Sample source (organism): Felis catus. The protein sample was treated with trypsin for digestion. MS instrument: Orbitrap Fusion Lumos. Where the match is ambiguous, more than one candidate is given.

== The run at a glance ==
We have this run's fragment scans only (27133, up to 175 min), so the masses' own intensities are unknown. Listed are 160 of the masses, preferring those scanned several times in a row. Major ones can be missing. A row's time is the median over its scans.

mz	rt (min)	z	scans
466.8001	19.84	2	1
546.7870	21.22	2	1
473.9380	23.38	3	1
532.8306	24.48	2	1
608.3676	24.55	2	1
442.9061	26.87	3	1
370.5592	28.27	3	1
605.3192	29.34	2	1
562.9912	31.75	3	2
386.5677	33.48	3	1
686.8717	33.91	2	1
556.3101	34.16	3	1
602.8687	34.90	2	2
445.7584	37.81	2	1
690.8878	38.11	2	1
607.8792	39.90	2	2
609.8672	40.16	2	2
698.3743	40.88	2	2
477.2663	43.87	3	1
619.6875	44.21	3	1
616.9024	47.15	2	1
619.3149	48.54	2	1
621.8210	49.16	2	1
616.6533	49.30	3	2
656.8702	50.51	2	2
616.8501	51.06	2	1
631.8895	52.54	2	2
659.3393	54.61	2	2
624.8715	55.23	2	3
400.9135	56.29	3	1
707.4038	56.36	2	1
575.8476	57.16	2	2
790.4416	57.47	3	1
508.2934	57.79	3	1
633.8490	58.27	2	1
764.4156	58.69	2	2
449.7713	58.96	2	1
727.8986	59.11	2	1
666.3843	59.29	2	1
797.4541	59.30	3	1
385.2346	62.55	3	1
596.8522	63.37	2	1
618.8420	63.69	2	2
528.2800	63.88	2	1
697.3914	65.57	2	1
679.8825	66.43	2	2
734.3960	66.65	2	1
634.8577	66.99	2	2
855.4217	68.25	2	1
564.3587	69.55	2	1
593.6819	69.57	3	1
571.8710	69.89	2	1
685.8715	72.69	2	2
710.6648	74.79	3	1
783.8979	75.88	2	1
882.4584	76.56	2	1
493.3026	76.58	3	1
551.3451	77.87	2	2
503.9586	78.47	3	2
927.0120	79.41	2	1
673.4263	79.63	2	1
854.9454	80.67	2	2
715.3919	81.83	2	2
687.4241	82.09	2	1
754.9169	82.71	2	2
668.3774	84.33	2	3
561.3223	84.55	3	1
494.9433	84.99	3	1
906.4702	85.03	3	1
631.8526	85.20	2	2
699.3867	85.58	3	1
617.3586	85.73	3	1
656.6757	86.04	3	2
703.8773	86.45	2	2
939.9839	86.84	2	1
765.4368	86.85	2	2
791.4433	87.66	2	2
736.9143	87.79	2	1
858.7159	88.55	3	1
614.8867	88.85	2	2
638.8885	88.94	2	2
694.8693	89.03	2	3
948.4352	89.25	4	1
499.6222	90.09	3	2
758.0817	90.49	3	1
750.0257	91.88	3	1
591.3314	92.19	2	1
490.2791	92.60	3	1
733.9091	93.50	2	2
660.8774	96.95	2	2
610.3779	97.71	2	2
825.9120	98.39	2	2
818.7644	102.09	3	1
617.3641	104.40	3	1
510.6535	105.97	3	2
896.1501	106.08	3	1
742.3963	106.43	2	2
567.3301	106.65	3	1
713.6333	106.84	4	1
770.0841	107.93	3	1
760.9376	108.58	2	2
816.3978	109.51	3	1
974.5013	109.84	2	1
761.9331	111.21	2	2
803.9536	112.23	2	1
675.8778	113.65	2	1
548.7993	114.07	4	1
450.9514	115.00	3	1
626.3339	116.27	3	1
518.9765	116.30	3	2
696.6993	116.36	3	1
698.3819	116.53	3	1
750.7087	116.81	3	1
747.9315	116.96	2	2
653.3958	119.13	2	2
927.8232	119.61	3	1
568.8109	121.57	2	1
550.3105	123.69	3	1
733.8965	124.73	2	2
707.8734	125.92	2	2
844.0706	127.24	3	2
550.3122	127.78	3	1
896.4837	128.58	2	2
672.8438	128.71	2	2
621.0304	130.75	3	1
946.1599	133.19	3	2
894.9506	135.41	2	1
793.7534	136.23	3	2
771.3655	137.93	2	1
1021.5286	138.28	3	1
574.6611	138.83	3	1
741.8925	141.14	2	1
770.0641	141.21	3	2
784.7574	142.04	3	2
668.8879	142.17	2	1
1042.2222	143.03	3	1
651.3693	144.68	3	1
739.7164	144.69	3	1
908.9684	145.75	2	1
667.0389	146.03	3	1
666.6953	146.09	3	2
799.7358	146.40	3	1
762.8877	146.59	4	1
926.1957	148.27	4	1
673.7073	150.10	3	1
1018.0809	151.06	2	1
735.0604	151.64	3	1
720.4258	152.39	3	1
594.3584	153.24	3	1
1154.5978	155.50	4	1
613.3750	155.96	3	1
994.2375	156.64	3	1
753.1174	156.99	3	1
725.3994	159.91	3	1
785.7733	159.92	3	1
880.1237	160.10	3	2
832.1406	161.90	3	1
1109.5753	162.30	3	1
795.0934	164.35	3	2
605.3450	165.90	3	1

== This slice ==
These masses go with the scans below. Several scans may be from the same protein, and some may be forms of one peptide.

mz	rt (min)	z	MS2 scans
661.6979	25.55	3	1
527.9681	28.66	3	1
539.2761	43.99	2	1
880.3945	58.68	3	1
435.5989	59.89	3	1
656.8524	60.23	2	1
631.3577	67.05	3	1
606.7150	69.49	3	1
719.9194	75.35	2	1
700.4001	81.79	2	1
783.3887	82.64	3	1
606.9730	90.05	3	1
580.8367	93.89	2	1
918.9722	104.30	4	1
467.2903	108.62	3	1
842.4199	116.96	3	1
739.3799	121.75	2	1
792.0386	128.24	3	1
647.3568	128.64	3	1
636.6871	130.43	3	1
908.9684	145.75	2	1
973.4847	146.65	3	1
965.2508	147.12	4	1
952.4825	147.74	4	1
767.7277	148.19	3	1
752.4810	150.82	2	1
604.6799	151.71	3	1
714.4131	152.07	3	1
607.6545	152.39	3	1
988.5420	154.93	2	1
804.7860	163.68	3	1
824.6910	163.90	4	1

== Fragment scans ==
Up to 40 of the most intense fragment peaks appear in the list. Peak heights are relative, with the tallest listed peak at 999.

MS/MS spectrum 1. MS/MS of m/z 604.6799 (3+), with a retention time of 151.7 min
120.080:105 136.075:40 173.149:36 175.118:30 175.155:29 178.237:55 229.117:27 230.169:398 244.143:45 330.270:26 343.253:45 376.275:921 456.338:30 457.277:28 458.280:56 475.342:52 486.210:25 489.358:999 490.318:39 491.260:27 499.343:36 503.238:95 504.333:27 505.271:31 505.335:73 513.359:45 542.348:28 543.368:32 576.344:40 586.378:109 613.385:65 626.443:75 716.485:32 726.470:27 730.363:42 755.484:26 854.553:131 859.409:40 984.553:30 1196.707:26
Peptide matches:
* [TMT6plex]-LLGILDVENIPC[Carbamidomethyl]AR (confidence 0.90)
Peak assignments: 175.118 -> y1 | 230.169 -> tag ion | 343.253 -> b1 | 456.338 -> b2 | 486.210 -> y4-NH3 | 503.238 -> y4 | 513.359 -> b3 | 626.443 -> b4 | 730.363 -> y6 | 854.553 -> b6 | 859.409 -> y7 | 1196.707 -> b9

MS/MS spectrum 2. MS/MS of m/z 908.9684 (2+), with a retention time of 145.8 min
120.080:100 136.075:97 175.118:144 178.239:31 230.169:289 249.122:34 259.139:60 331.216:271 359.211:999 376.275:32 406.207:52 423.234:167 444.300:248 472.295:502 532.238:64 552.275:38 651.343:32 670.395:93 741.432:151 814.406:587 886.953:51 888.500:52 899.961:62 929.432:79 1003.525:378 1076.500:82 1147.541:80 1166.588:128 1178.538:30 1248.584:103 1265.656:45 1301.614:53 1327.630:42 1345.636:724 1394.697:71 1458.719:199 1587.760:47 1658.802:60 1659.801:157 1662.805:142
Peptide matches:
* [TMT6plex]-ELPTAFDYVEFTR (confidence 0.99)
Peak assignments: 120.080 -> immonium F | 136.075 -> immonium Y | 175.118 -> y1 | 230.169 -> tag ion | 249.122 -> int. FT | 259.139 -> y2-NH3 | 331.216 -> a1 | 359.211 -> b1 | 406.207 -> y3-NH3 | 423.234 -> y3 | 444.300 -> a2 | 472.295 -> b2 | 532.238 -> int. PTAFD | 552.275 -> y4 | 651.343 -> y5 | 670.395 -> b4 | 741.432 -> b5 | 814.406 -> y6 | 888.500 -> b6 | 899.961 -> p-H2O++ | 929.432 -> y7 | 1003.525 -> b7 | 1076.500 -> y8 | 1147.541 -> y9 | 1166.588 -> b8 | 1248.584 -> y10 | 1265.656 -> b9 | 1327.630 -> y11-H2O | 1345.636 -> y11 | 1394.697 -> b10 | 1458.719 -> y12

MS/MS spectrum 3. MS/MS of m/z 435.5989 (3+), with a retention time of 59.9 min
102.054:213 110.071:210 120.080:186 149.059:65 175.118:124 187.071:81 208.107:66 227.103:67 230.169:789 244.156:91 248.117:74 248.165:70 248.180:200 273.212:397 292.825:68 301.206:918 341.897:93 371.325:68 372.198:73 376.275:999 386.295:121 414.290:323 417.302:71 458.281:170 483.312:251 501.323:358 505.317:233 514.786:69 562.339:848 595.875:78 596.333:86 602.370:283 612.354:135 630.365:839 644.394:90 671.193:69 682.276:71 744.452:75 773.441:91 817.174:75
Peptide matches:
* [TMT6plex]-AISELGEK[TMT6plex] (confidence 0.99)
Peak assignments: 102.054 -> immonium E | 187.071 -> int. GE | 230.169 -> tag ion | 244.156 -> y2-H2O++ | 273.212 -> a1 | 301.206 -> b1 | 376.275 -> y1 | 386.295 -> a2 | 414.290 -> b2 | 483.312 -> b3-H2O | 501.323 -> b3 | 505.317 -> y2 | 562.339 -> y3 | 602.370 -> a4 | 612.354 -> b4-H2O | 630.365 -> b4

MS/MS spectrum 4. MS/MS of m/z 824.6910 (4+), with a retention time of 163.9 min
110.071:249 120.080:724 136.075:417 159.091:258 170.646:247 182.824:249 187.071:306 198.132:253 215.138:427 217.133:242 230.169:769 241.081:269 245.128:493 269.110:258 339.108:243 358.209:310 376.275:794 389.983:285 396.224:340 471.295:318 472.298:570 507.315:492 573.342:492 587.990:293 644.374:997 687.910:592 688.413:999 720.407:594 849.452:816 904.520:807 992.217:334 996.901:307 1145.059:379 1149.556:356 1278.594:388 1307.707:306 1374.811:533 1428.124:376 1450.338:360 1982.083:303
Peptide matches:
* [TMT6plex]-EITFENGEELTEEGLPFLILFHMK[TMT6plex] at M+1 (confidence 0.99)
Peak assignments: 110.071 -> immonium H | 120.080 -> immonium F | 187.071 -> int. GE | 215.138 -> int. IT | 217.133 -> int. PF-CO | 230.169 -> tag ion | 245.128 -> int. PF | 269.110 -> int. HM | 358.209 -> int. LPF | 376.275 -> y1 | 396.224 -> y4++ | 471.295 -> int. LPFL | 472.298 -> b2 | 507.315 -> y2 | 573.342 -> b3 | 644.374 -> y3 | 687.910 -> y9++ | 688.413 -> y9++ isotope | 720.407 -> b4 | 849.452 -> b5 | 904.520 -> y5 | 1149.556 -> b8 | 1278.594 -> b9 | 1374.811 -> y9

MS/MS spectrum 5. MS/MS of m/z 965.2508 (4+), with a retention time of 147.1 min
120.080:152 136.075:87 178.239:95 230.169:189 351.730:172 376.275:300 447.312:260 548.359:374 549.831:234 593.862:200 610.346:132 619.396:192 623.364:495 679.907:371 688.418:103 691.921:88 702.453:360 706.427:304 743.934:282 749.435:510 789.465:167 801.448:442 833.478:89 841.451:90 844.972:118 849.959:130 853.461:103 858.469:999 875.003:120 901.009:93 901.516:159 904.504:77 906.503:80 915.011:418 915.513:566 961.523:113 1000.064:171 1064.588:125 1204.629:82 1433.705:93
Peptide matches:
* [TMT6plex]-K[TMT6plex]DPEGLFLQDNIVAEFSVDEN[Deamidated]GQM[Oxidation]SATAK[TMT6plex] (confidence 0.55)
* [TMT6plex]-K[TMT6plex]DPEGLFLQDNIVAEFSVDENGQM[Oxidation]SATAK[TMT6plex] at M+1 (confidence 0.35)
Peak assignments for the leading candidate: 120.080 -> immonium F | 230.169 -> tag ion | 351.730 -> b2++ | 376.275 -> y1 | 447.312 -> y2 | 548.359 -> y3 | 549.831 -> b6++ | 619.396 -> y4 | 623.364 -> b7++ | 679.907 -> b8++ | 688.418 -> y5-H2O | 702.453 -> b2 | 706.427 -> y5 | 743.934 -> b9++ | 789.465 -> y6-CH4SO | 801.448 -> b10++ | 849.959 -> b11-NH3++ | 853.461 -> y6 | 858.469 -> b11++ | 906.503 -> b12-NH3++ | 915.011 -> b12++ | 915.513 -> b12++ isotope | 1000.064 -> b14++ | 1064.588 -> b15++

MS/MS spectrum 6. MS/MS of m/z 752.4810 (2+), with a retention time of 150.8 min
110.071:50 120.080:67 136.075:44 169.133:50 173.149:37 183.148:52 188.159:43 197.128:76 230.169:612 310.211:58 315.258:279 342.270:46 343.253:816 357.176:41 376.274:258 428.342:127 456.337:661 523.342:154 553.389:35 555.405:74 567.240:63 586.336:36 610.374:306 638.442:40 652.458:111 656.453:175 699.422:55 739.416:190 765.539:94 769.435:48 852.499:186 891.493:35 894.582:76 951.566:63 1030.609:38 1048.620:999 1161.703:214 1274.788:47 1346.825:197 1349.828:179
Peptide matches:
* [TMT6plex]-LLPGGPRPRRR (confidence 0.90)
Peak assignments: 230.169 -> tag ion | 315.258 -> a1 | 343.253 -> b1 | 428.342 -> a2 | 456.337 -> b2 | 553.389 -> b3 | 951.566 -> y8 | 1048.620 -> y9 | 1161.703 -> y10

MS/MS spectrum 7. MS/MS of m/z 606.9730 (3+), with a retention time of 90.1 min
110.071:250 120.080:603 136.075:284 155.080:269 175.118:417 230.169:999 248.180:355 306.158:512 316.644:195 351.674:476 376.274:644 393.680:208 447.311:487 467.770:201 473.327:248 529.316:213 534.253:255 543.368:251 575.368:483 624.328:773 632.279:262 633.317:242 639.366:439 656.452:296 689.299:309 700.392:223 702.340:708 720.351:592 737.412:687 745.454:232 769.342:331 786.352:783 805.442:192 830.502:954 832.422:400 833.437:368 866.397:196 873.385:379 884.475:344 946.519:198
Peptide matches:
* [TMT6plex]-GSC[Carbamidomethyl]VSLLSPGPGGDMR (confidence 0.99)
Peak assignments: 175.118 -> y1 | 230.169 -> tag ion | 306.158 -> y2 | 316.644 -> y6++ | 393.680 -> y8++ | 534.253 -> b3 | 632.279 -> y6 | 633.317 -> b4 | 689.299 -> y7 | 702.340 -> b5-H2O | 720.351 -> b5 | 786.352 -> y8 | 805.442 -> a6 | 833.437 -> b6 | 873.385 -> y9 | 946.519 -> b7

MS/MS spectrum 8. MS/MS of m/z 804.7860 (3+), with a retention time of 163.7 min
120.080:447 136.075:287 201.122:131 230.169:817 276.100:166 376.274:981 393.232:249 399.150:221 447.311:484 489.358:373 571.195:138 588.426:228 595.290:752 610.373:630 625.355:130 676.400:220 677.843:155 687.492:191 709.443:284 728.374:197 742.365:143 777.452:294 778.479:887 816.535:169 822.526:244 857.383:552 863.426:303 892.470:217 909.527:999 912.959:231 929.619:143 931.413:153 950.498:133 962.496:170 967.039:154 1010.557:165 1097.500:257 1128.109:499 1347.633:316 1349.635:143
Peptide matches:
* [TMT6plex]-YSN[Deamidated]FDILRDELEVVLK[TMT6plex] (confidence 0.99)
Peak assignments: 120.080 -> immonium F | 136.075 -> immonium Y | 230.169 -> tag ion | 376.274 -> y1 | 393.232 -> b1 | 489.358 -> y2 | 588.426 -> y3 | 595.290 -> b3 | 677.843 -> b9++ | 687.492 -> y4 | 742.365 -> b4 | 778.479 -> y11++ | 816.535 -> y5 | 857.383 -> b5 | 863.426 -> b12++ | 909.527 -> y13++ | 912.959 -> b13++ | 929.619 -> y6 | 962.496 -> b14++ | 967.039 -> y14++ | 1010.557 -> y15++

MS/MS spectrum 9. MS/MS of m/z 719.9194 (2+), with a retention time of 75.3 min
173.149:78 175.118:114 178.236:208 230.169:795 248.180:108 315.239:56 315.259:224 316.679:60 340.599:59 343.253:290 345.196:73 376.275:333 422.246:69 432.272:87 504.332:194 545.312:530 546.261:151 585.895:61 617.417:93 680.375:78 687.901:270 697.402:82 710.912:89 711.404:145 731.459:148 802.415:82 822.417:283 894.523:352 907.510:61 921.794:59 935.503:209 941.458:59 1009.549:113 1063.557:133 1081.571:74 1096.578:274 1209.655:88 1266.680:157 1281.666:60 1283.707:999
Peptide matches:
* [TMT6plex]-LSDYNIQK[TMT6plex] (confidence 0.99)
Peak assignments: 230.169 -> tag ion | 315.259 -> a1 | 343.253 -> b1 | 376.275 -> y1 | 504.332 -> y2 | 545.312 -> b3 | 617.417 -> y3 | 710.912 -> p-H2O++ | 711.404 -> p-NH3++ | 731.459 -> y4 | 822.417 -> b5 | 894.523 -> y5 | 907.510 -> a6 | 935.503 -> b6 | 1009.549 -> y6 | 1063.557 -> b7 | 1096.578 -> y7

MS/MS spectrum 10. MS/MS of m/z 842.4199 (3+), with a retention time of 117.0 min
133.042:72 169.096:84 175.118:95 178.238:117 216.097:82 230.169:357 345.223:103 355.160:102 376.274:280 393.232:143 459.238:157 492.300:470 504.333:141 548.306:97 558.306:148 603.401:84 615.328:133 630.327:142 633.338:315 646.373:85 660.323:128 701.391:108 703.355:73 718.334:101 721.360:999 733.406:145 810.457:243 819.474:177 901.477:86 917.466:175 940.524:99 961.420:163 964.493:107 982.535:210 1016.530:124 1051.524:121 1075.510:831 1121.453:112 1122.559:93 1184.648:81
Peptide matches:
* [TMT6plex]-YVPGSSSGSANTLPAADPFTGSGR (confidence 0.90)
Peak assignments: 169.096 -> int. PA | 175.118 -> y1 | 216.097 -> int. NT | 230.169 -> tag ion | 355.160 -> int. PAAD | 393.232 -> b1 | 492.300 -> b2 | 646.373 -> b4 | 703.355 -> y7-H2O | 721.360 -> y7 | 733.406 -> b5 | 964.493 -> b8 | 1051.524 -> b9 | 1075.510 -> y11 | 1122.559 -> b10

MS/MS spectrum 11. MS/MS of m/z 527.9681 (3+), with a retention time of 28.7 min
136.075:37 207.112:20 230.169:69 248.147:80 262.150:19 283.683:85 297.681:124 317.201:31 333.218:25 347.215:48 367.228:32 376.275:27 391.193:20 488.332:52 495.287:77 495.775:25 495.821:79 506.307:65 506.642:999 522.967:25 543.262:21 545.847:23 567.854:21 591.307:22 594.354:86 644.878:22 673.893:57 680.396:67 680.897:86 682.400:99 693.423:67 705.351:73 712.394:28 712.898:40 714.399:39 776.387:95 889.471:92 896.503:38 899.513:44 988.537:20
Peptide matches:
* [TMT6plex]-HQVVIANSIESR (confidence 0.99)
Peak assignments: 230.169 -> tag ion | 248.147 -> b2++ | 262.150 -> y2 | 297.681 -> b3++ | 347.215 -> b4++ | 367.228 -> b1 | 391.193 -> y3 | 495.287 -> b2 | 591.307 -> y5 | 594.354 -> b3 | 693.423 -> b4 | 705.351 -> y6 | 776.387 -> y7 | 889.471 -> y8 | 988.537 -> y9

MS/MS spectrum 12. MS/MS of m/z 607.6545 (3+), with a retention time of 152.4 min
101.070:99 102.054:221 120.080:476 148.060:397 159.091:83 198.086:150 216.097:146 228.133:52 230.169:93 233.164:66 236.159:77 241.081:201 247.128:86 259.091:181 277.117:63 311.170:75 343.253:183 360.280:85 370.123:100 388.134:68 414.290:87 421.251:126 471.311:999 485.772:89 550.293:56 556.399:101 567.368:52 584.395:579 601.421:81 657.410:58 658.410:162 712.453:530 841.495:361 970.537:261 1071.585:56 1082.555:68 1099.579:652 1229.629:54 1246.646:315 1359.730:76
Peptide matches:
* [TMT6plex]-LQLQEEEFLNTVE (confidence 0.99)
Peak assignments: 101.070 -> immonium Q | 102.054 -> immonium E | 120.080 -> immonium F | 148.060 -> y1 | 198.086 -> int. NT-H2O | 216.097 -> int. NT | 228.133 -> int. LN | 230.169 -> tag ion | 241.081 -> int. EE-H2O | 247.128 -> y2 | 259.091 -> int. EE | 277.117 -> int. EF | 343.253 -> b1 | 370.123 -> int. EEE-H2O | 388.134 -> int. EEE | 471.311 -> b2 | 556.399 -> a3 | 567.368 -> b3-NH3 | 584.395 -> b3 | 712.453 -> b4 | 841.495 -> b5 | 970.537 -> b6 | 1071.585 -> a7 | 1082.555 -> b7-NH3 | 1099.579 -> b7 | 1229.629 -> b8-NH3 | 1246.646 -> b8 | 1359.730 -> b9

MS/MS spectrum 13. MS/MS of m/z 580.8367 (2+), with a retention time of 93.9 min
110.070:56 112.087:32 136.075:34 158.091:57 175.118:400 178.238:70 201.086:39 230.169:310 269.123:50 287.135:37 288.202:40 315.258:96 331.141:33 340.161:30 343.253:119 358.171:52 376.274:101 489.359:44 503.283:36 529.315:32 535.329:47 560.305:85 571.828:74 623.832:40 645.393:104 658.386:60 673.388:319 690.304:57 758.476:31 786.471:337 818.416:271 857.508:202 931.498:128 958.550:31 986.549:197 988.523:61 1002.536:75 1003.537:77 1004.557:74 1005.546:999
Peptide matches:
* [TMT6plex]-LC[Carbamidomethyl]GIEAIR (confidence 0.95)
Peak assignments: 112.087 -> immonium R-NH3 | 158.091 -> y1-NH3 | 175.118 -> y1 | 230.169 -> tag ion | 288.202 -> y2 | 315.258 -> a1 | 331.141 -> int. C[Carbamidomethyl]GI | 343.253 -> b1 | 503.283 -> b2 | 560.305 -> b3 | 571.828 -> p-H2O++ | 645.393 -> a4 | 658.386 -> y6 | 673.388 -> b4 | 818.416 -> y7 | 958.550 -> a7 | 986.549 -> b7

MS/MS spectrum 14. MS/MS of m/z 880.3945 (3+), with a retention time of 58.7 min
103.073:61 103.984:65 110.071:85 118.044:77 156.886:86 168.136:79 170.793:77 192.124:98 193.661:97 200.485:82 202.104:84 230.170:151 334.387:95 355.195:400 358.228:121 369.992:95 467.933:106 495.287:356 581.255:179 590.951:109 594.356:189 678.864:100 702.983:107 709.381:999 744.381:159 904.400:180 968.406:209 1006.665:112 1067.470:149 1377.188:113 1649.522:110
Peptide matches: no peptide assigned

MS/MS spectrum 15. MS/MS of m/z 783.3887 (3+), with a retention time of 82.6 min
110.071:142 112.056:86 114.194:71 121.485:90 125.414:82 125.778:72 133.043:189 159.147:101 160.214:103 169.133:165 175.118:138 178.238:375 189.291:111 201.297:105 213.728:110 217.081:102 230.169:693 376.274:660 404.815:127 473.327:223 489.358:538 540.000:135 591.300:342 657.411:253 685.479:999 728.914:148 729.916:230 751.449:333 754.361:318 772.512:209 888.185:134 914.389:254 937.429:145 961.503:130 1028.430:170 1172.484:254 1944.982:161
Peptide matches:
* [TMT6plex]-METYC[Carbamidomethyl]NSGSTDTSPVIK[TMT6plex] (confidence 0.99)
Peak assignments: 133.043 -> immonium C(cam) | 217.081 -> int. TD | 230.169 -> tag ion | 376.274 -> y1 | 489.358 -> y2 | 591.300 -> b3 | 685.479 -> y4 | 754.361 -> b4 | 772.512 -> y5 | 914.389 -> b5 | 1028.430 -> b6 | 1172.484 -> b8

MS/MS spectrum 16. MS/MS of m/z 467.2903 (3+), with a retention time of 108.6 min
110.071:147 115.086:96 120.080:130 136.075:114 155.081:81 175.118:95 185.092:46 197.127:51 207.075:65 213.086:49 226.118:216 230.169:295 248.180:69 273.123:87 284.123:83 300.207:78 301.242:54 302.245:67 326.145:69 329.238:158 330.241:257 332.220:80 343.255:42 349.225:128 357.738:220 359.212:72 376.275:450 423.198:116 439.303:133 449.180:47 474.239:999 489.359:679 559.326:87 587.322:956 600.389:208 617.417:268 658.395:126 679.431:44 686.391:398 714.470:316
Peptide matches:
* [TMT6plex]-EDLVPQLK[TMT6plex] (confidence 0.99)
Peak assignments: 197.127 -> int. VP | 226.118 -> int. PQ | 230.169 -> tag ion | 349.225 -> y4-NH3++ | 357.738 -> y4++ | 359.212 -> b1 | 376.275 -> y1 | 474.239 -> b2 | 489.359 -> y2 | 559.326 -> a3 | 587.322 -> b3 | 600.389 -> y3-NH3 | 617.417 -> y3 | 658.395 -> a4 | 686.391 -> b4 | 714.470 -> y4

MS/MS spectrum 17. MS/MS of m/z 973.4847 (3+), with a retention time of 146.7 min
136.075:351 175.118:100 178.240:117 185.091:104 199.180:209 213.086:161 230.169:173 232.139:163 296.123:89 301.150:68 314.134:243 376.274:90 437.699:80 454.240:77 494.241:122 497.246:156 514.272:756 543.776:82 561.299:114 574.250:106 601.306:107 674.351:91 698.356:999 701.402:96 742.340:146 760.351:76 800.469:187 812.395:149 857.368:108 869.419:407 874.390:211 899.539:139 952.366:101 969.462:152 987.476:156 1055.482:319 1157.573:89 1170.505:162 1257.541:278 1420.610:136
Peptide matches: no peptide assigned

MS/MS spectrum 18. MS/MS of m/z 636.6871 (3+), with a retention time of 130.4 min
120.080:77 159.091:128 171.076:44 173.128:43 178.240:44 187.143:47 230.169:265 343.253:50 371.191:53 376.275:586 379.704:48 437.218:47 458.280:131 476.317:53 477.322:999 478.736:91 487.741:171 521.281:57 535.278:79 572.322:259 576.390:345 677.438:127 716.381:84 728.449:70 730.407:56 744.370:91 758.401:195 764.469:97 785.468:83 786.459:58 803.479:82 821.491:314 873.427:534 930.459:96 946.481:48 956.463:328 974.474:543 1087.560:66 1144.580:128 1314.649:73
Peptide matches:
* [TMT6plex]-LDNWDTLGSTVTK[TMT6plex] (confidence 0.99)
Peak assignments: 159.091 -> immonium W | 230.169 -> tag ion | 343.253 -> b1 | 376.275 -> y1 | 458.280 -> b2 | 477.322 -> y2 | 572.322 -> b3 | 576.390 -> y3 | 677.438 -> y4 | 730.407 -> a4 | 758.401 -> b4 | 764.469 -> y5 | 803.479 -> y6-H2O | 821.491 -> y6 | 873.427 -> b5 | 946.481 -> a6 | 956.463 -> b6-H2O | 974.474 -> b6 | 1087.560 -> b7 | 1144.580 -> b8 | 1314.649 -> b10-H2O

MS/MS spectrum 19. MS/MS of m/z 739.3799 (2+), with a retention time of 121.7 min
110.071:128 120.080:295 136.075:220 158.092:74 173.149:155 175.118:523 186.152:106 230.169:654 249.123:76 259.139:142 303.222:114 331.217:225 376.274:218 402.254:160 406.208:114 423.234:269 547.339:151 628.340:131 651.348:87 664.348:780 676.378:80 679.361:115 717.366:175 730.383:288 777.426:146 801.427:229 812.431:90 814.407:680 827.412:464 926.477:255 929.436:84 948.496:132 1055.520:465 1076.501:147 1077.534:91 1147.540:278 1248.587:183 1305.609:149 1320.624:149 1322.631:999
Compared with scan 2, the neutral mass is about 339.18 Da lighter. Recurring here: that scan's y1, y3, y5, y6, y7, y8 and y9. Shifted by that mass: scan 2's b4 to 331.217 (b1 here), b5 to 402.254 (b2 here), b7 to 664.348 (b4 here), b8 to 827.412 (b5 here), b9 to 926.477 (b6 here).
Peptide matches:
* [TMT6plex]-TAFDYVEFTR (confidence 0.99)
Peak assignments: 120.080 -> immonium F | 136.075 -> immonium Y | 158.092 -> y1-NH3 | 175.118 -> y1 | 230.169 -> tag ion | 249.123 -> int. FT | 259.139 -> y2-NH3 | 303.222 -> a1 | 331.217 -> b1 | 402.254 -> b2 | 406.208 -> y3-NH3 | 423.234 -> y3 | 651.348 -> y5 | 664.348 -> b4 | 814.407 -> y6 | 827.412 -> b5 | 926.477 -> b6 | 929.436 -> y7 | 1055.520 -> b7 | 1076.501 -> y8 | 1147.540 -> y9

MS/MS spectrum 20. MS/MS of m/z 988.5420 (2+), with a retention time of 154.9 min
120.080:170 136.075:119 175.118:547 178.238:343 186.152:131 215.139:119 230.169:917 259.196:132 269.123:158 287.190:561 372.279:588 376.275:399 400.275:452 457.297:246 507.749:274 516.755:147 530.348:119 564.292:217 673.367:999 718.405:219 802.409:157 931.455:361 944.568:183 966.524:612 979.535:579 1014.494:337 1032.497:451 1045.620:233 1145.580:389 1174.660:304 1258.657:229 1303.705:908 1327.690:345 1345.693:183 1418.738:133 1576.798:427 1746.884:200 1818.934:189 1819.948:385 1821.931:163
Peptide matches:
* [TMT6plex]-GIGTDEETLISILTER (confidence 0.99)
Peak assignments: 175.118 -> y1 | 215.139 -> int. TL | 230.169 -> tag ion | 259.196 -> a1 | 287.190 -> b1 | 372.279 -> a2 | 400.275 -> b2 | 457.297 -> b3 | 673.367 -> b5 | 718.405 -> y6 | 802.409 -> b6 | 931.455 -> b7 | 944.568 -> y8 | 979.535 -> p-H2O++ | 1014.494 -> b8-H2O | 1032.497 -> b8 | 1045.620 -> y9 | 1145.580 -> b9 | 1174.660 -> y10 | 1258.657 -> b10 | 1303.705 -> y11 | 1327.690 -> b11-H2O | 1345.693 -> b11 | 1418.738 -> y12 | 1576.798 -> y14

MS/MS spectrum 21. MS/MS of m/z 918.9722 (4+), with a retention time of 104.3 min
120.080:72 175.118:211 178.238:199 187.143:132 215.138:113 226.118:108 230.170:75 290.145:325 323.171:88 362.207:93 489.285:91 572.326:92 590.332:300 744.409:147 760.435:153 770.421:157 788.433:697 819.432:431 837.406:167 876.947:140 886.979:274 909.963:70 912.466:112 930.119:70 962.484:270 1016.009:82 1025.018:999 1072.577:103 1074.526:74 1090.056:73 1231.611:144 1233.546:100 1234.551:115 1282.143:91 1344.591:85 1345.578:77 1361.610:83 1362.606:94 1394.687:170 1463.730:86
Peptide matches:
* [TMT6plex]-TASTPTPPQTGGGLEPQAN[Deamidated]GETPQVAVVVRPDDR (confidence 0.40)
* another sequence or form (confidence 0.60)
Peak assignments: 175.118 -> y1 | 226.118 -> int. PQ | 230.170 -> tag ion | 290.145 -> y2 | 323.171 -> int. PPQ | 489.285 -> b3 | 572.326 -> b4-H2O | 590.332 -> b4 | 760.435 -> a6 | 770.421 -> b6-H2O | 788.433 -> b6 | 819.432 -> y15++ | 876.947 -> y16++ | 912.466 -> y17++ | 962.484 -> y28+++ | 1016.009 -> y19-H2O++ | 1025.018 -> y19++ | 1231.611 -> y24++ | 1282.143 -> y25++ | 1394.687 -> y27++

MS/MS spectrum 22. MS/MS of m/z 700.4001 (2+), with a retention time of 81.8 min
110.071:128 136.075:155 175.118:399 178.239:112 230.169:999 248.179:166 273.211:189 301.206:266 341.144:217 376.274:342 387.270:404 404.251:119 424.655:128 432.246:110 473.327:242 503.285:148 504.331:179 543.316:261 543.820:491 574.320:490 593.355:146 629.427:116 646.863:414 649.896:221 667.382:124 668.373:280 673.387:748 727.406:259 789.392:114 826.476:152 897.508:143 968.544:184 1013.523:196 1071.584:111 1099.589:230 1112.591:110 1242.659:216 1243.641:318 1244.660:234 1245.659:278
Peptide matches:
* [TMT6plex]-AMAAVPQDVIR (confidence 0.99)
Peak assignments: 175.118 -> y1 | 230.169 -> tag ion | 273.211 -> a1 | 301.206 -> b1 | 341.144 -> int. PQD | 387.270 -> y3 | 404.251 -> a2 | 432.246 -> b2 | 503.285 -> b3 | 574.320 -> b4 | 673.387 -> b5 | 727.406 -> y6 | 826.476 -> y7 | 897.508 -> y8 | 968.544 -> y9 | 1013.523 -> b8 | 1099.589 -> y10 | 1112.591 -> b9

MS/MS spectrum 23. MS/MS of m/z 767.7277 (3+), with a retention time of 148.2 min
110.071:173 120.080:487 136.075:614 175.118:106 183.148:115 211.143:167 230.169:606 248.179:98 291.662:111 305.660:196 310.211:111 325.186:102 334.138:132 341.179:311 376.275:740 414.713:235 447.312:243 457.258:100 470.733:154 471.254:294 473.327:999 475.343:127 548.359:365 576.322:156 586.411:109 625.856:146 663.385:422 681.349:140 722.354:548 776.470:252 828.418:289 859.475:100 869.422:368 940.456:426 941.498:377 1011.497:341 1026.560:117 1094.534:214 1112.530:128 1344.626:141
Peptide matches:
* [TMT6plex]-TEFDFAATYSYLDTAK[TMT6plex] (confidence 0.99)
Peak assignments: 120.080 -> immonium F | 136.075 -> immonium Y | 230.169 -> tag ion | 334.138 -> int. DFA | 376.275 -> y1 | 447.312 -> y2 | 548.359 -> y3 | 663.385 -> y4 | 722.354 -> b4 | 776.470 -> y5 | 869.422 -> b5 | 940.456 -> b6 | 1011.497 -> b7 | 1026.560 -> y7 | 1094.534 -> b8-H2O | 1344.626 -> b10-H2O

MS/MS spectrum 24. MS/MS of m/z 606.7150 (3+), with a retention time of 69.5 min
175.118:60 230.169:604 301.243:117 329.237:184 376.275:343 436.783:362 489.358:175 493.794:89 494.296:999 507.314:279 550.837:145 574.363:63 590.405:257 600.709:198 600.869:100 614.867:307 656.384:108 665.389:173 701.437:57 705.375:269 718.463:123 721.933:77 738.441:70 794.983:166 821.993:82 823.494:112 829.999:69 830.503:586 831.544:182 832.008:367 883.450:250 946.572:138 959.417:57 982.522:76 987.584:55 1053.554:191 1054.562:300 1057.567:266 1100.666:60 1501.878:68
Peptide matches:
* [TMT6plex]-LK[TMT6plex]GDDLQTIK[TMT6plex] (confidence 0.99)
Peak assignments: 230.169 -> tag ion | 376.275 -> y1 | 436.783 -> b4++ | 489.358 -> y2 | 494.296 -> b5++ | 550.837 -> b6++ | 590.405 -> y3 | 600.709 -> p-H2O+++ | 614.867 -> b7++ | 656.384 -> b8-H2O++ | 665.389 -> b8++ | 701.437 -> y4-NH3 | 718.463 -> y4 | 721.933 -> b9++ | 738.441 -> y9++ | 831.544 -> y5 | 946.572 -> y6 | 987.584 -> b5 | 1100.666 -> b6

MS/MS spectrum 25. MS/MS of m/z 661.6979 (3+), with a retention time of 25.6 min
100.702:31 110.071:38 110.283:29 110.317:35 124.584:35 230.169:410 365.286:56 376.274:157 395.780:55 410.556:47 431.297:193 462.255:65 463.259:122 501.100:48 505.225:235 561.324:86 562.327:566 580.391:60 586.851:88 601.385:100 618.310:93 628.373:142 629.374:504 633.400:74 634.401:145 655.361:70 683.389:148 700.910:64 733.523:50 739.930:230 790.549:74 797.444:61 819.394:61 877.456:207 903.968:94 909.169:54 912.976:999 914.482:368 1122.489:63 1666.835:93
Peptide matches:
* [TMT6plex]-C[Carbamidomethyl]DISNSSEAGK[TMT6plex]K[TMT6plex] (confidence 0.99)
Peak assignments: 230.169 -> tag ion | 376.274 -> y1 | 395.780 -> y3++ | 431.297 -> y4++ | 505.225 -> b2 | 618.310 -> b3 | 683.389 -> y9++ | 739.930 -> y10++ | 790.549 -> y3 | 797.444 -> y11++ | 1122.489 -> b8

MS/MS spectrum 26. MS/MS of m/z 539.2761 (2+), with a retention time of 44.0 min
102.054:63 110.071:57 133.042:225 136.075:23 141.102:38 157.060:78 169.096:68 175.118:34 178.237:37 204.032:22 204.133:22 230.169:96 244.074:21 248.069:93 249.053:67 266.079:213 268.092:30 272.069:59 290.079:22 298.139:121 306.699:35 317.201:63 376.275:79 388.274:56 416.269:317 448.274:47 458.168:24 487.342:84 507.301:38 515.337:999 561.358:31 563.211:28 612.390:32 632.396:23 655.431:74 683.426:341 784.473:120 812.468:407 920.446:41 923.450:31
Peptide matches:
* [TMT6plex]-SVVPAEC[Carbamidomethyl]S (confidence 0.99)
Peak assignments: 102.054 -> immonium E | 133.042 -> immonium C(cam) | 141.102 -> int. PA-CO | 169.096 -> int. PA | 230.169 -> tag ion | 248.069 -> y2-H2O | 266.079 -> y2 | 272.069 -> int. EC[Carbamidomethyl]-H2O | 290.079 -> int. EC[Carbamidomethyl] | 298.139 -> int. PAE | 317.201 -> b1 | 388.274 -> a2 | 416.269 -> b2 | 458.168 -> int. PAEC[Carbamidomethyl] | 487.342 -> a3 | 515.337 -> b3 | 563.211 -> y5 | 612.390 -> b4 | 655.431 -> a5 | 683.426 -> b5 | 784.473 -> a6 | 812.468 -> b6

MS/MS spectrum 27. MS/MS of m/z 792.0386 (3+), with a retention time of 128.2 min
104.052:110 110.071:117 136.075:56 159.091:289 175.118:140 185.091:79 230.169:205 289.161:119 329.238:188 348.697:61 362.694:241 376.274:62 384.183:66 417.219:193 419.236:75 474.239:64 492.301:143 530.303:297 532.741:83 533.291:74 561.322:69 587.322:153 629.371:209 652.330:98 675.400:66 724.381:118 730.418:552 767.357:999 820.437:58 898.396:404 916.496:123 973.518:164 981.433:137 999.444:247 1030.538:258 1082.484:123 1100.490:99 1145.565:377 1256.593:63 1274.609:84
Peptide matches:
* [TMT6plex]-VYC[Carbamidomethyl]DMTTEN[Deamidated]GGWTVIQNR (confidence 0.40)
* another sequence or form (confidence 0.60)
Peak assignments: 104.052 -> immonium M | 136.075 -> immonium Y | 159.091 -> immonium W | 175.118 -> y1 | 230.169 -> tag ion | 289.161 -> y2 | 329.238 -> b1 | 417.219 -> y3 | 492.301 -> b2 | 530.303 -> y4 | 629.371 -> y5 | 652.330 -> b3 | 730.418 -> y6 | 767.357 -> b4 | 898.396 -> b5 | 916.496 -> y7 | 973.518 -> y8 | 981.433 -> b6-H2O | 999.444 -> b6 | 1030.538 -> y9 | 1082.484 -> b7-H2O | 1100.490 -> b7 | 1145.565 -> y10 | 1256.593 -> y11-H2O | 1274.609 -> y11

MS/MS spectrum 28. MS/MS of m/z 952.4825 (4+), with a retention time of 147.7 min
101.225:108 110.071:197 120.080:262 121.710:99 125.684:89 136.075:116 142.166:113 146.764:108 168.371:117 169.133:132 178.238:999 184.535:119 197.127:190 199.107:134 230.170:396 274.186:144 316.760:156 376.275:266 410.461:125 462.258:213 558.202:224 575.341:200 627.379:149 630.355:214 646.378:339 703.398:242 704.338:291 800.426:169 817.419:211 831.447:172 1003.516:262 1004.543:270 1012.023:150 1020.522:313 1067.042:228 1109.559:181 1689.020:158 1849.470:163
Peptide matches:
* [TMT6plex]-MTIAGTTDTPTDITHHPIPSEEDINFILNEVR (confidence 0.90)
Peak assignments: 110.071 -> immonium H | 120.080 -> immonium F | 230.170 -> tag ion | 274.186 -> y2 | 462.258 -> b2 | 558.202 -> int. PSEED | 575.341 -> b3 | 630.355 -> y5 | 646.378 -> b4 | 703.398 -> b5 | 1004.543 -> y8 | 1020.522 -> b8 | 1067.042 -> b18++

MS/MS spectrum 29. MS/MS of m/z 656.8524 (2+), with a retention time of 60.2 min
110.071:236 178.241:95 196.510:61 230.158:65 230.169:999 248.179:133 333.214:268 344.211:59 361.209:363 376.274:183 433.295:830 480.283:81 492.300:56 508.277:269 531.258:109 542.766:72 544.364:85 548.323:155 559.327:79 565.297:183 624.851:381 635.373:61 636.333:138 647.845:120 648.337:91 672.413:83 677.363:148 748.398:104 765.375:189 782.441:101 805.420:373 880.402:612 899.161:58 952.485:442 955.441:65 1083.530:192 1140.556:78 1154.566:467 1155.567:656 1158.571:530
Peptide matches:
* [Acetyl]-DFQHRPGGK[TMT6plex] (confidence 0.45)
* another sequence or form (confidence 0.55)
Peak assignments: 110.071 -> immonium H | 230.169 -> tag ion | 376.274 -> y1 | 433.295 -> y2 | 647.845 -> p-H2O++ | 648.337 -> p-NH3++ | 880.402 -> b7

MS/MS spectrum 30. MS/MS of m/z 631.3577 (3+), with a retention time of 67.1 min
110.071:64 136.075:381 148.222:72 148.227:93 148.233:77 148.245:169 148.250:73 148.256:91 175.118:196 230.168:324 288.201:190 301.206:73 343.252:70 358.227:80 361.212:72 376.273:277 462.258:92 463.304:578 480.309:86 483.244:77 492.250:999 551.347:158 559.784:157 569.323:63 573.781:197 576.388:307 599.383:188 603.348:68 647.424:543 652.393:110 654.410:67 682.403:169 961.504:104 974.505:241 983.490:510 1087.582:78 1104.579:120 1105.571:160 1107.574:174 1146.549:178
Peptide matches:
* [TMT6plex]-HLATSEDYVALSK[TMT6plex] (confidence 0.99)
Peak assignments: 110.071 -> immonium H | 136.075 -> immonium Y | 230.168 -> tag ion | 361.212 -> b5-H2O++ | 376.273 -> y1 | 463.304 -> y2 | 480.309 -> b2 | 483.244 -> b7-H2O++ | 492.250 -> b7++ | 551.347 -> b3 | 573.781 -> b8++ | 576.388 -> y3 | 647.424 -> y4 | 652.393 -> b4 | 983.490 -> b7 | 1146.549 -> b8

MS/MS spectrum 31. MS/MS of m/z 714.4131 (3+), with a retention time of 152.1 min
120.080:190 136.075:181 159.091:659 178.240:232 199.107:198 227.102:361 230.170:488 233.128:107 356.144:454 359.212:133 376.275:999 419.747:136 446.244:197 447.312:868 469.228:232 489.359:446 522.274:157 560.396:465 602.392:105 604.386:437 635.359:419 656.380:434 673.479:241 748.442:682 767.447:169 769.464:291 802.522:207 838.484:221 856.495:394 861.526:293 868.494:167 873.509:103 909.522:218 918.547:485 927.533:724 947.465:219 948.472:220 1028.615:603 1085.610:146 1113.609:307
Peptide matches:
* [TMT6plex]-ESPLISAWPEELIAK[TMT6plex] (confidence 0.99)
Peak assignments: 159.091 -> immonium W | 199.107 -> int. PE-CO | 227.102 -> int. PE | 230.170 -> tag ion | 356.144 -> int. PEE | 359.212 -> b1 | 376.275 -> y1 | 446.244 -> b2 | 447.312 -> y2 | 469.228 -> int. PEEL | 560.396 -> y3 | 656.380 -> b4 | 673.479 -> y4 | 769.464 -> b5 | 802.522 -> y5 | 838.484 -> b6-H2O | 856.495 -> b6 | 909.522 -> b7-H2O | 927.533 -> b7 | 1028.615 -> y7 | 1085.610 -> a8 | 1113.609 -> b8

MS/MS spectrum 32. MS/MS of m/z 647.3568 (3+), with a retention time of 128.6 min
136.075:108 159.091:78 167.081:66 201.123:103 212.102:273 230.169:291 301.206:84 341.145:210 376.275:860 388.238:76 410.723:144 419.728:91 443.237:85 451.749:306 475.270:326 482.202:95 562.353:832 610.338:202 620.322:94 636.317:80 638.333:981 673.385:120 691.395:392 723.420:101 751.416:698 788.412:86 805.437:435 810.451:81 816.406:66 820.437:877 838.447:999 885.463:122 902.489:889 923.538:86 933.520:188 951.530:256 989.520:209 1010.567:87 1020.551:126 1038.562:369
Peptide matches:
* [TMT6plex]-ASSYLSLSPNEWK[TMT6plex] (confidence 0.99)
Peak assignments: 136.075 -> immonium Y | 159.091 -> immonium W | 201.123 -> int. LS | 212.102 -> int. PN | 230.169 -> tag ion | 301.206 -> b1 | 341.145 -> int. PNE | 376.275 -> y1 | 388.238 -> b2 | 443.237 -> y5-NH3++ | 451.749 -> y5++ | 475.270 -> b3 | 562.353 -> y2 | 610.338 -> a4 | 620.322 -> b4-H2O | 638.333 -> b4 | 673.385 -> y3-H2O | 691.395 -> y3 | 723.420 -> a5 | 751.416 -> b5 | 788.412 -> y4-NH3 | 805.437 -> y4 | 810.451 -> a6 | 838.447 -> b6 | 885.463 -> y5-NH3 | 902.489 -> y5 | 923.538 -> a7 | 933.520 -> b7-H2O | 951.530 -> b7 | 989.520 -> y6 | 1010.567 -> a8 | 1020.551 -> b8-H2O | 1038.562 -> b8

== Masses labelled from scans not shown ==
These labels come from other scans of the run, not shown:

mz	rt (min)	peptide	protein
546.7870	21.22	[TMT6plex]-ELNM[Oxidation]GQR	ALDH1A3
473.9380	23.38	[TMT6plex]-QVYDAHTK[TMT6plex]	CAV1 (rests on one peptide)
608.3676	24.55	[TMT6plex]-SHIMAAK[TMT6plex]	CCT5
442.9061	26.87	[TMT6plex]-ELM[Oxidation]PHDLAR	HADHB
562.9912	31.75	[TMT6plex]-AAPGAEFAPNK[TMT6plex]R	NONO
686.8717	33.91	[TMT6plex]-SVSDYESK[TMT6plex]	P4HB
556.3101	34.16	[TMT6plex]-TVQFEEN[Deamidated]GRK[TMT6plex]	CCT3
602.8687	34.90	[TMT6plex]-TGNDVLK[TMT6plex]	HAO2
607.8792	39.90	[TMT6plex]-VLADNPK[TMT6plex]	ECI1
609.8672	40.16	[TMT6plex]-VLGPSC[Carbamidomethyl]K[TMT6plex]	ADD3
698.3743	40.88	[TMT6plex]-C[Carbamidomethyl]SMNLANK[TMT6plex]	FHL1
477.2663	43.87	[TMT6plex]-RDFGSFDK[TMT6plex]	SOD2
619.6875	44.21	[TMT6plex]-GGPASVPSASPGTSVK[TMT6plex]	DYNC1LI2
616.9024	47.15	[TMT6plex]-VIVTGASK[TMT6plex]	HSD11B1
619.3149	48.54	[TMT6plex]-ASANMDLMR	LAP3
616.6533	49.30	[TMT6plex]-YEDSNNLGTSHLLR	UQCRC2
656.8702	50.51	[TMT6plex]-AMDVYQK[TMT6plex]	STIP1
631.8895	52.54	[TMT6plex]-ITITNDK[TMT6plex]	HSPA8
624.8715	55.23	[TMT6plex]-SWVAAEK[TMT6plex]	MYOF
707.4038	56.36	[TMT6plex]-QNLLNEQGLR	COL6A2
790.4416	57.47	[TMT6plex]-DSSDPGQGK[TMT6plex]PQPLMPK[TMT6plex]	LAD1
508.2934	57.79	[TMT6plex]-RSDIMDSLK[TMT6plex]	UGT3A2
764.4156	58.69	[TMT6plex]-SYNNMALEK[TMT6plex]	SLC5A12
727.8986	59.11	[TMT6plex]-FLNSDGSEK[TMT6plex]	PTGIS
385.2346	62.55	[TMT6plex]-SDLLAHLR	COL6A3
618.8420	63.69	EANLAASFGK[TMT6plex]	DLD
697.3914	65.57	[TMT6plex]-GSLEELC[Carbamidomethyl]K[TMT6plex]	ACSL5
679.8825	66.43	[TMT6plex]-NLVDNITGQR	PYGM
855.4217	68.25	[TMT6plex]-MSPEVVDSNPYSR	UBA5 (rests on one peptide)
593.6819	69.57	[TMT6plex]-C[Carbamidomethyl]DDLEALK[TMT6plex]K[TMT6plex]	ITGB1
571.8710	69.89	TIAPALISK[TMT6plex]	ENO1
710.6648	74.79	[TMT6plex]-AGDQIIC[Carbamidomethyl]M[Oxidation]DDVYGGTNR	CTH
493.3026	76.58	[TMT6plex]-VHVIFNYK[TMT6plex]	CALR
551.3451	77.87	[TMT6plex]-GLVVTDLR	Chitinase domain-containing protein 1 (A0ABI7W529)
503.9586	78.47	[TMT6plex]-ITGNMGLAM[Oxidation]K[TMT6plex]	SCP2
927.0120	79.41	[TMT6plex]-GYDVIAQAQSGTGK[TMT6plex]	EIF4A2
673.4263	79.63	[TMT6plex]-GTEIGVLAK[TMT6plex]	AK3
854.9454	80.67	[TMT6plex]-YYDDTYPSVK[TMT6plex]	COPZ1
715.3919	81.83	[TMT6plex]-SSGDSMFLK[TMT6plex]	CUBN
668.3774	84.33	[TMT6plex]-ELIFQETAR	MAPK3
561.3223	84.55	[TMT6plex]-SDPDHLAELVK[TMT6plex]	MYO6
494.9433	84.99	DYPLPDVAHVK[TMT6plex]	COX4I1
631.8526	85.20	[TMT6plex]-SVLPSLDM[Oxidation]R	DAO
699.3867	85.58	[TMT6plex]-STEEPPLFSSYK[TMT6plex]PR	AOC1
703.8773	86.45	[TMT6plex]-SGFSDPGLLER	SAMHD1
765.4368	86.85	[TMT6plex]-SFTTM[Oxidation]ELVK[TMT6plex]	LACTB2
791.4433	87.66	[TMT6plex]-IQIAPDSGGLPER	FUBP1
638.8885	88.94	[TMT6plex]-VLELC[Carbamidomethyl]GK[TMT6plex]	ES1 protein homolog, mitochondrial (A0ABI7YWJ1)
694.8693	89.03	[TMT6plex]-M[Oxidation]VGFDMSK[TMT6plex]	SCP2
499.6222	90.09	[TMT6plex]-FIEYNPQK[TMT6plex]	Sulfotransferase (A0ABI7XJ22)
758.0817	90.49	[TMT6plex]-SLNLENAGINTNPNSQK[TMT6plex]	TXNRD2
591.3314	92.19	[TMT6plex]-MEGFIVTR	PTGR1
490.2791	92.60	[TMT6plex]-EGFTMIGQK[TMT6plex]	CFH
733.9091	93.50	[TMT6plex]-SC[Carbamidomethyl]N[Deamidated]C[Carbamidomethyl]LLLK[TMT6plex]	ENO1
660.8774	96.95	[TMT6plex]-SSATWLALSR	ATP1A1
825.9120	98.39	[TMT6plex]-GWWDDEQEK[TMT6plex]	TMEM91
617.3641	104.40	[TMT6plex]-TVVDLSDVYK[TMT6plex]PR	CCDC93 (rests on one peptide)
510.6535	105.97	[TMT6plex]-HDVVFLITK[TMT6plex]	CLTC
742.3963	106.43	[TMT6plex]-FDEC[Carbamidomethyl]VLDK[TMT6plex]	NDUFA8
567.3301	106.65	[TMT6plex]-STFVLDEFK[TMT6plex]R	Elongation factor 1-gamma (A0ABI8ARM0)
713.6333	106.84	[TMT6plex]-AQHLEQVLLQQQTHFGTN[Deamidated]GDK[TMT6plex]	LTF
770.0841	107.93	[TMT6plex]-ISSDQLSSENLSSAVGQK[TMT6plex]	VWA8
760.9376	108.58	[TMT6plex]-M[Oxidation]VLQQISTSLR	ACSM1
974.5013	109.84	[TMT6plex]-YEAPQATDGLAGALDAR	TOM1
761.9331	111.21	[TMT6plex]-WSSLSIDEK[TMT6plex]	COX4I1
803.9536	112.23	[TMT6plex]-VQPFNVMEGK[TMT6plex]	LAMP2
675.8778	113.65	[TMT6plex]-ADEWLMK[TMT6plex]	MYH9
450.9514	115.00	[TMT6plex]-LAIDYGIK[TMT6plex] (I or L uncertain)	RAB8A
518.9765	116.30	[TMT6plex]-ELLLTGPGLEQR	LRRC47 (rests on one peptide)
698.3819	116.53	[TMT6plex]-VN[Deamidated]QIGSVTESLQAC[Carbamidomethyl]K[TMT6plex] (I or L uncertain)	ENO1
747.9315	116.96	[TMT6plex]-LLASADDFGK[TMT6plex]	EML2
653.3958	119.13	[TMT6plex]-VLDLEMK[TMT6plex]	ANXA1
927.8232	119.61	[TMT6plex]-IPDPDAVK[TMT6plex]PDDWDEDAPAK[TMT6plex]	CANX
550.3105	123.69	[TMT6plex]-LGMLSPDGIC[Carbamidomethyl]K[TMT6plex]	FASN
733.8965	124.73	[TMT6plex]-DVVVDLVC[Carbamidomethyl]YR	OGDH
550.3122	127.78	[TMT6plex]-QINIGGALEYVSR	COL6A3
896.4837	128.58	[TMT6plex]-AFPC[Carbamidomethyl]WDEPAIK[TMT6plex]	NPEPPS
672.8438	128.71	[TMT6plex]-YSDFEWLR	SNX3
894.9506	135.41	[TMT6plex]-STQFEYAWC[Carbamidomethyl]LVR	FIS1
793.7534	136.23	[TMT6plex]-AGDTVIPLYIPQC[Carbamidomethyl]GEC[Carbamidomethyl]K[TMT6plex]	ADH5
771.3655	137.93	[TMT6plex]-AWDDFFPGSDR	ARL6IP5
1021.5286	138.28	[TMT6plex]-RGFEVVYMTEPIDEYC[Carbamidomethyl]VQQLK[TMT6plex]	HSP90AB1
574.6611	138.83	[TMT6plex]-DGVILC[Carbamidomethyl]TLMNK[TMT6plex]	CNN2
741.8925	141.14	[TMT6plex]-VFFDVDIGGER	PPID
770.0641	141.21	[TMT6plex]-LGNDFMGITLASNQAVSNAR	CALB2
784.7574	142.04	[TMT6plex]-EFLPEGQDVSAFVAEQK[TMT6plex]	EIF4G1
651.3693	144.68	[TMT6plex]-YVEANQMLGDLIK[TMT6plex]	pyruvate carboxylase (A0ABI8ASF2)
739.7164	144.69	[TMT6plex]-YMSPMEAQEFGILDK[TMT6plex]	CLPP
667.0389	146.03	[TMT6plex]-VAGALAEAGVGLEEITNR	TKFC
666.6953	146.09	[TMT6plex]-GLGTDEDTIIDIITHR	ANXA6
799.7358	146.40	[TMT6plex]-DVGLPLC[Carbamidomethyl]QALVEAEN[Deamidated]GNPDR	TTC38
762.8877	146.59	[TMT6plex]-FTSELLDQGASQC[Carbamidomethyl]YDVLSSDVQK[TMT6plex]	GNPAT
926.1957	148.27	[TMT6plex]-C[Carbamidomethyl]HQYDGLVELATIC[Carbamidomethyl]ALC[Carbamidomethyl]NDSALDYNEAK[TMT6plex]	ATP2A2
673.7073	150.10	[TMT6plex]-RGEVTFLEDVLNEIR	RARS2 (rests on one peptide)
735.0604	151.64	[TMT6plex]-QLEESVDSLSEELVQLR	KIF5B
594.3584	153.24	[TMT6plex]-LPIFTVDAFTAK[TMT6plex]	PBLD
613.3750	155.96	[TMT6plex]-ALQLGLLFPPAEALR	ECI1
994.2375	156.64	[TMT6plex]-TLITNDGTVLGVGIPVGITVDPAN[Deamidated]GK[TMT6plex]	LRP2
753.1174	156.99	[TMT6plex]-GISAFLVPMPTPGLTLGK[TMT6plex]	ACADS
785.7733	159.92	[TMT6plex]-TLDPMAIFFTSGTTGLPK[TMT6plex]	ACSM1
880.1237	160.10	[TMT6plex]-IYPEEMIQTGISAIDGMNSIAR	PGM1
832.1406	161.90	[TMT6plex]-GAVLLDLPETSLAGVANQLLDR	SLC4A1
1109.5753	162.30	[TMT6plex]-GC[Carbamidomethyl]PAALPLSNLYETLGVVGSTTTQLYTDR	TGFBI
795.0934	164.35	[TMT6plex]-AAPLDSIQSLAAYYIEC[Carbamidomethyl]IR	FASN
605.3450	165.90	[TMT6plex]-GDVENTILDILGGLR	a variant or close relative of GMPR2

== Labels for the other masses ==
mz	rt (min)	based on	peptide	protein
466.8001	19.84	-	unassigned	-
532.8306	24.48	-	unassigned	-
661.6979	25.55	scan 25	[TMT6plex]-C[Carbamidomethyl]DISNSSEAGK[TMT6plex]K[TMT6plex]	ACE2
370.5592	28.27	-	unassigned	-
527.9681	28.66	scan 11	[TMT6plex]-HQVVIANSIESR	PPCS
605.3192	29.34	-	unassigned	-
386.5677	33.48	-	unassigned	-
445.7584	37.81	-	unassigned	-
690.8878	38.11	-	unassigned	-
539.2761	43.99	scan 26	[TMT6plex]-SVVPAEC[Carbamidomethyl]S	Ig-like domain-containing protein (A0ABI7XRD6)
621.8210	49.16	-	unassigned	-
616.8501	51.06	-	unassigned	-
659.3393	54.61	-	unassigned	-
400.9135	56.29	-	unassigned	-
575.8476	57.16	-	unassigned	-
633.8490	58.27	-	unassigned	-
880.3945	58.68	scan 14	unassigned	-
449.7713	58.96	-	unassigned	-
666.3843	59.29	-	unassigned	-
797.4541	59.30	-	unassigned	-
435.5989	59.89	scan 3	[TMT6plex]-AISELGEK[TMT6plex]	DLST
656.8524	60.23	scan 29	[Acetyl]-DFQHRPGGK[TMT6plex] (only a guess)	SF3A2, if the peptide is right
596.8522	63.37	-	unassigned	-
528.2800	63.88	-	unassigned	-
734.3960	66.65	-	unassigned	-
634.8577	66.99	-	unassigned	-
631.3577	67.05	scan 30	[TMT6plex]-HLATSEDYVALSK[TMT6plex]	H6PD
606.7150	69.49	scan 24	[TMT6plex]-LK[TMT6plex]GDDLQTIK[TMT6plex]	HNRNPC
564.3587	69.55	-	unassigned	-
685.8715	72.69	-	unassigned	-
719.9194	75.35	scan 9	[TMT6plex]-LSDYNIQK[TMT6plex]	UBA52
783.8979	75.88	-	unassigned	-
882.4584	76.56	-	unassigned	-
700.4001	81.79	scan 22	[TMT6plex]-AMAAVPQDVIR	NCLN
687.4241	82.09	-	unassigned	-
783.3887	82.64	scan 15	[TMT6plex]-METYC[Carbamidomethyl]NSGSTDTSPVIK[TMT6plex]	BDH1
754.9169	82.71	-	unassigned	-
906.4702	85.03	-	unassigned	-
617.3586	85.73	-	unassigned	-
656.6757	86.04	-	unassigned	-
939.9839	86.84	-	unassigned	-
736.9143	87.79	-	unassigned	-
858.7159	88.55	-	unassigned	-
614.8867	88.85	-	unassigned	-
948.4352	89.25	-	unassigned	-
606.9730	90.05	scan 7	[TMT6plex]-GSC[Carbamidomethyl]VSLLSPGPGGDMR	ENG
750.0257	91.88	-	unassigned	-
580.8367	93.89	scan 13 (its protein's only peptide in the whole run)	[TMT6plex]-LC[Carbamidomethyl]GIEAIR	CYP2B6 (rests on one peptide)
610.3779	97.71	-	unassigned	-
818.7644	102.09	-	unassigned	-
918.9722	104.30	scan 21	[TMT6plex]-TASTPTPPQTGGGLEPQAN[Deamidated]GETPQVAVVVRPDDR (only a guess)	EIF4G1, if the peptide is right
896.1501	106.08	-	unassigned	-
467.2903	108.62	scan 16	[TMT6plex]-EDLVPQLK[TMT6plex]	MYOF
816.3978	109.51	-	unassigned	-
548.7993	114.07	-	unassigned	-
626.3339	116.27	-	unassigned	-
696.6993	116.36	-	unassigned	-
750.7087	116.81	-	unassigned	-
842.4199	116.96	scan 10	[TMT6plex]-YVPGSSSGSANTLPAADPFTGSGR	PLAA
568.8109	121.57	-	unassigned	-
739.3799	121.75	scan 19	[TMT6plex]-TAFDYVEFTR	SPTAN1
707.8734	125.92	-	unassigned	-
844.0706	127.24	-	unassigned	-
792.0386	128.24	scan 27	[TMT6plex]-VYC[Carbamidomethyl]DMTTEN[Deamidated]GGWTVIQNR (only a guess)	FGB, if the peptide is right
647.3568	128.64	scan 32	[TMT6plex]-ASSYLSLSPNEWK[TMT6plex]	IgG lambda chain constant region (A0A291NH60)
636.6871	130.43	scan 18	[TMT6plex]-LDNWDTLGSTVTK[TMT6plex]	APOA1
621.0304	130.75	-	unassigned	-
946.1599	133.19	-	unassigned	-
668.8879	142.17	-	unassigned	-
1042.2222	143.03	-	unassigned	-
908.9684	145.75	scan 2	[TMT6plex]-ELPTAFDYVEFTR	SPTAN1
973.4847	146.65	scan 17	unassigned	-
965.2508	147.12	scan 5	[TMT6plex]-K[TMT6plex]DPEGLFLQDNIVAEFSVDEN[Deamidated]GQM[Oxidation]SATAK[TMT6plex] (modification uncertain)	RBP4
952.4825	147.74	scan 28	[TMT6plex]-MTIAGTTDTPTDITHHPIPSEEDINFILNEVR	GPD2
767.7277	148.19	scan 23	[TMT6plex]-TEFDFAATYSYLDTAK[TMT6plex]	SCRN3
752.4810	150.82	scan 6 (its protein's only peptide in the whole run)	[TMT6plex]-LLPGGPRPRRR	AMN (rests on one peptide)
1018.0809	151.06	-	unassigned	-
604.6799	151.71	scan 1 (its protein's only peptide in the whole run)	[TMT6plex]-LLGILDVENIPC[Carbamidomethyl]AR	COX20 (rests on one peptide)
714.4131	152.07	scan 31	[TMT6plex]-ESPLISAWPEELIAK[TMT6plex]	H6PD
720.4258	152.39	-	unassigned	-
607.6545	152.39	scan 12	[TMT6plex]-LQLQEEEFLNTVE	PM20D2
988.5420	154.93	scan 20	[TMT6plex]-GIGTDEETLISILTER	ANXA3
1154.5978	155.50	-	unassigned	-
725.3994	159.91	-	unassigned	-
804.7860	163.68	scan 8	[TMT6plex]-YSN[Deamidated]FDILRDELEVVLK[TMT6plex]	MME
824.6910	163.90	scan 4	[TMT6plex]-EITFENGEELTEEGLPFLILFHMK[TMT6plex] at M+1	ERP44

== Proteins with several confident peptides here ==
- Scans 2 and 19: 2 peptides of Spectrin alpha, non-erythrocytic 1 (SPTAN1, A0ABI8AFX9). These scans cover residues 2455-2467 of its 2472 residues.
- Scans 30 and 31: 2 peptides of Hexose-6-phosphate dehydrogenase/glucose 1-dehydrogenase (H6PD, A0ABI8AH70). These scans cover residues 278-290 and 721-735 of its 960 residues.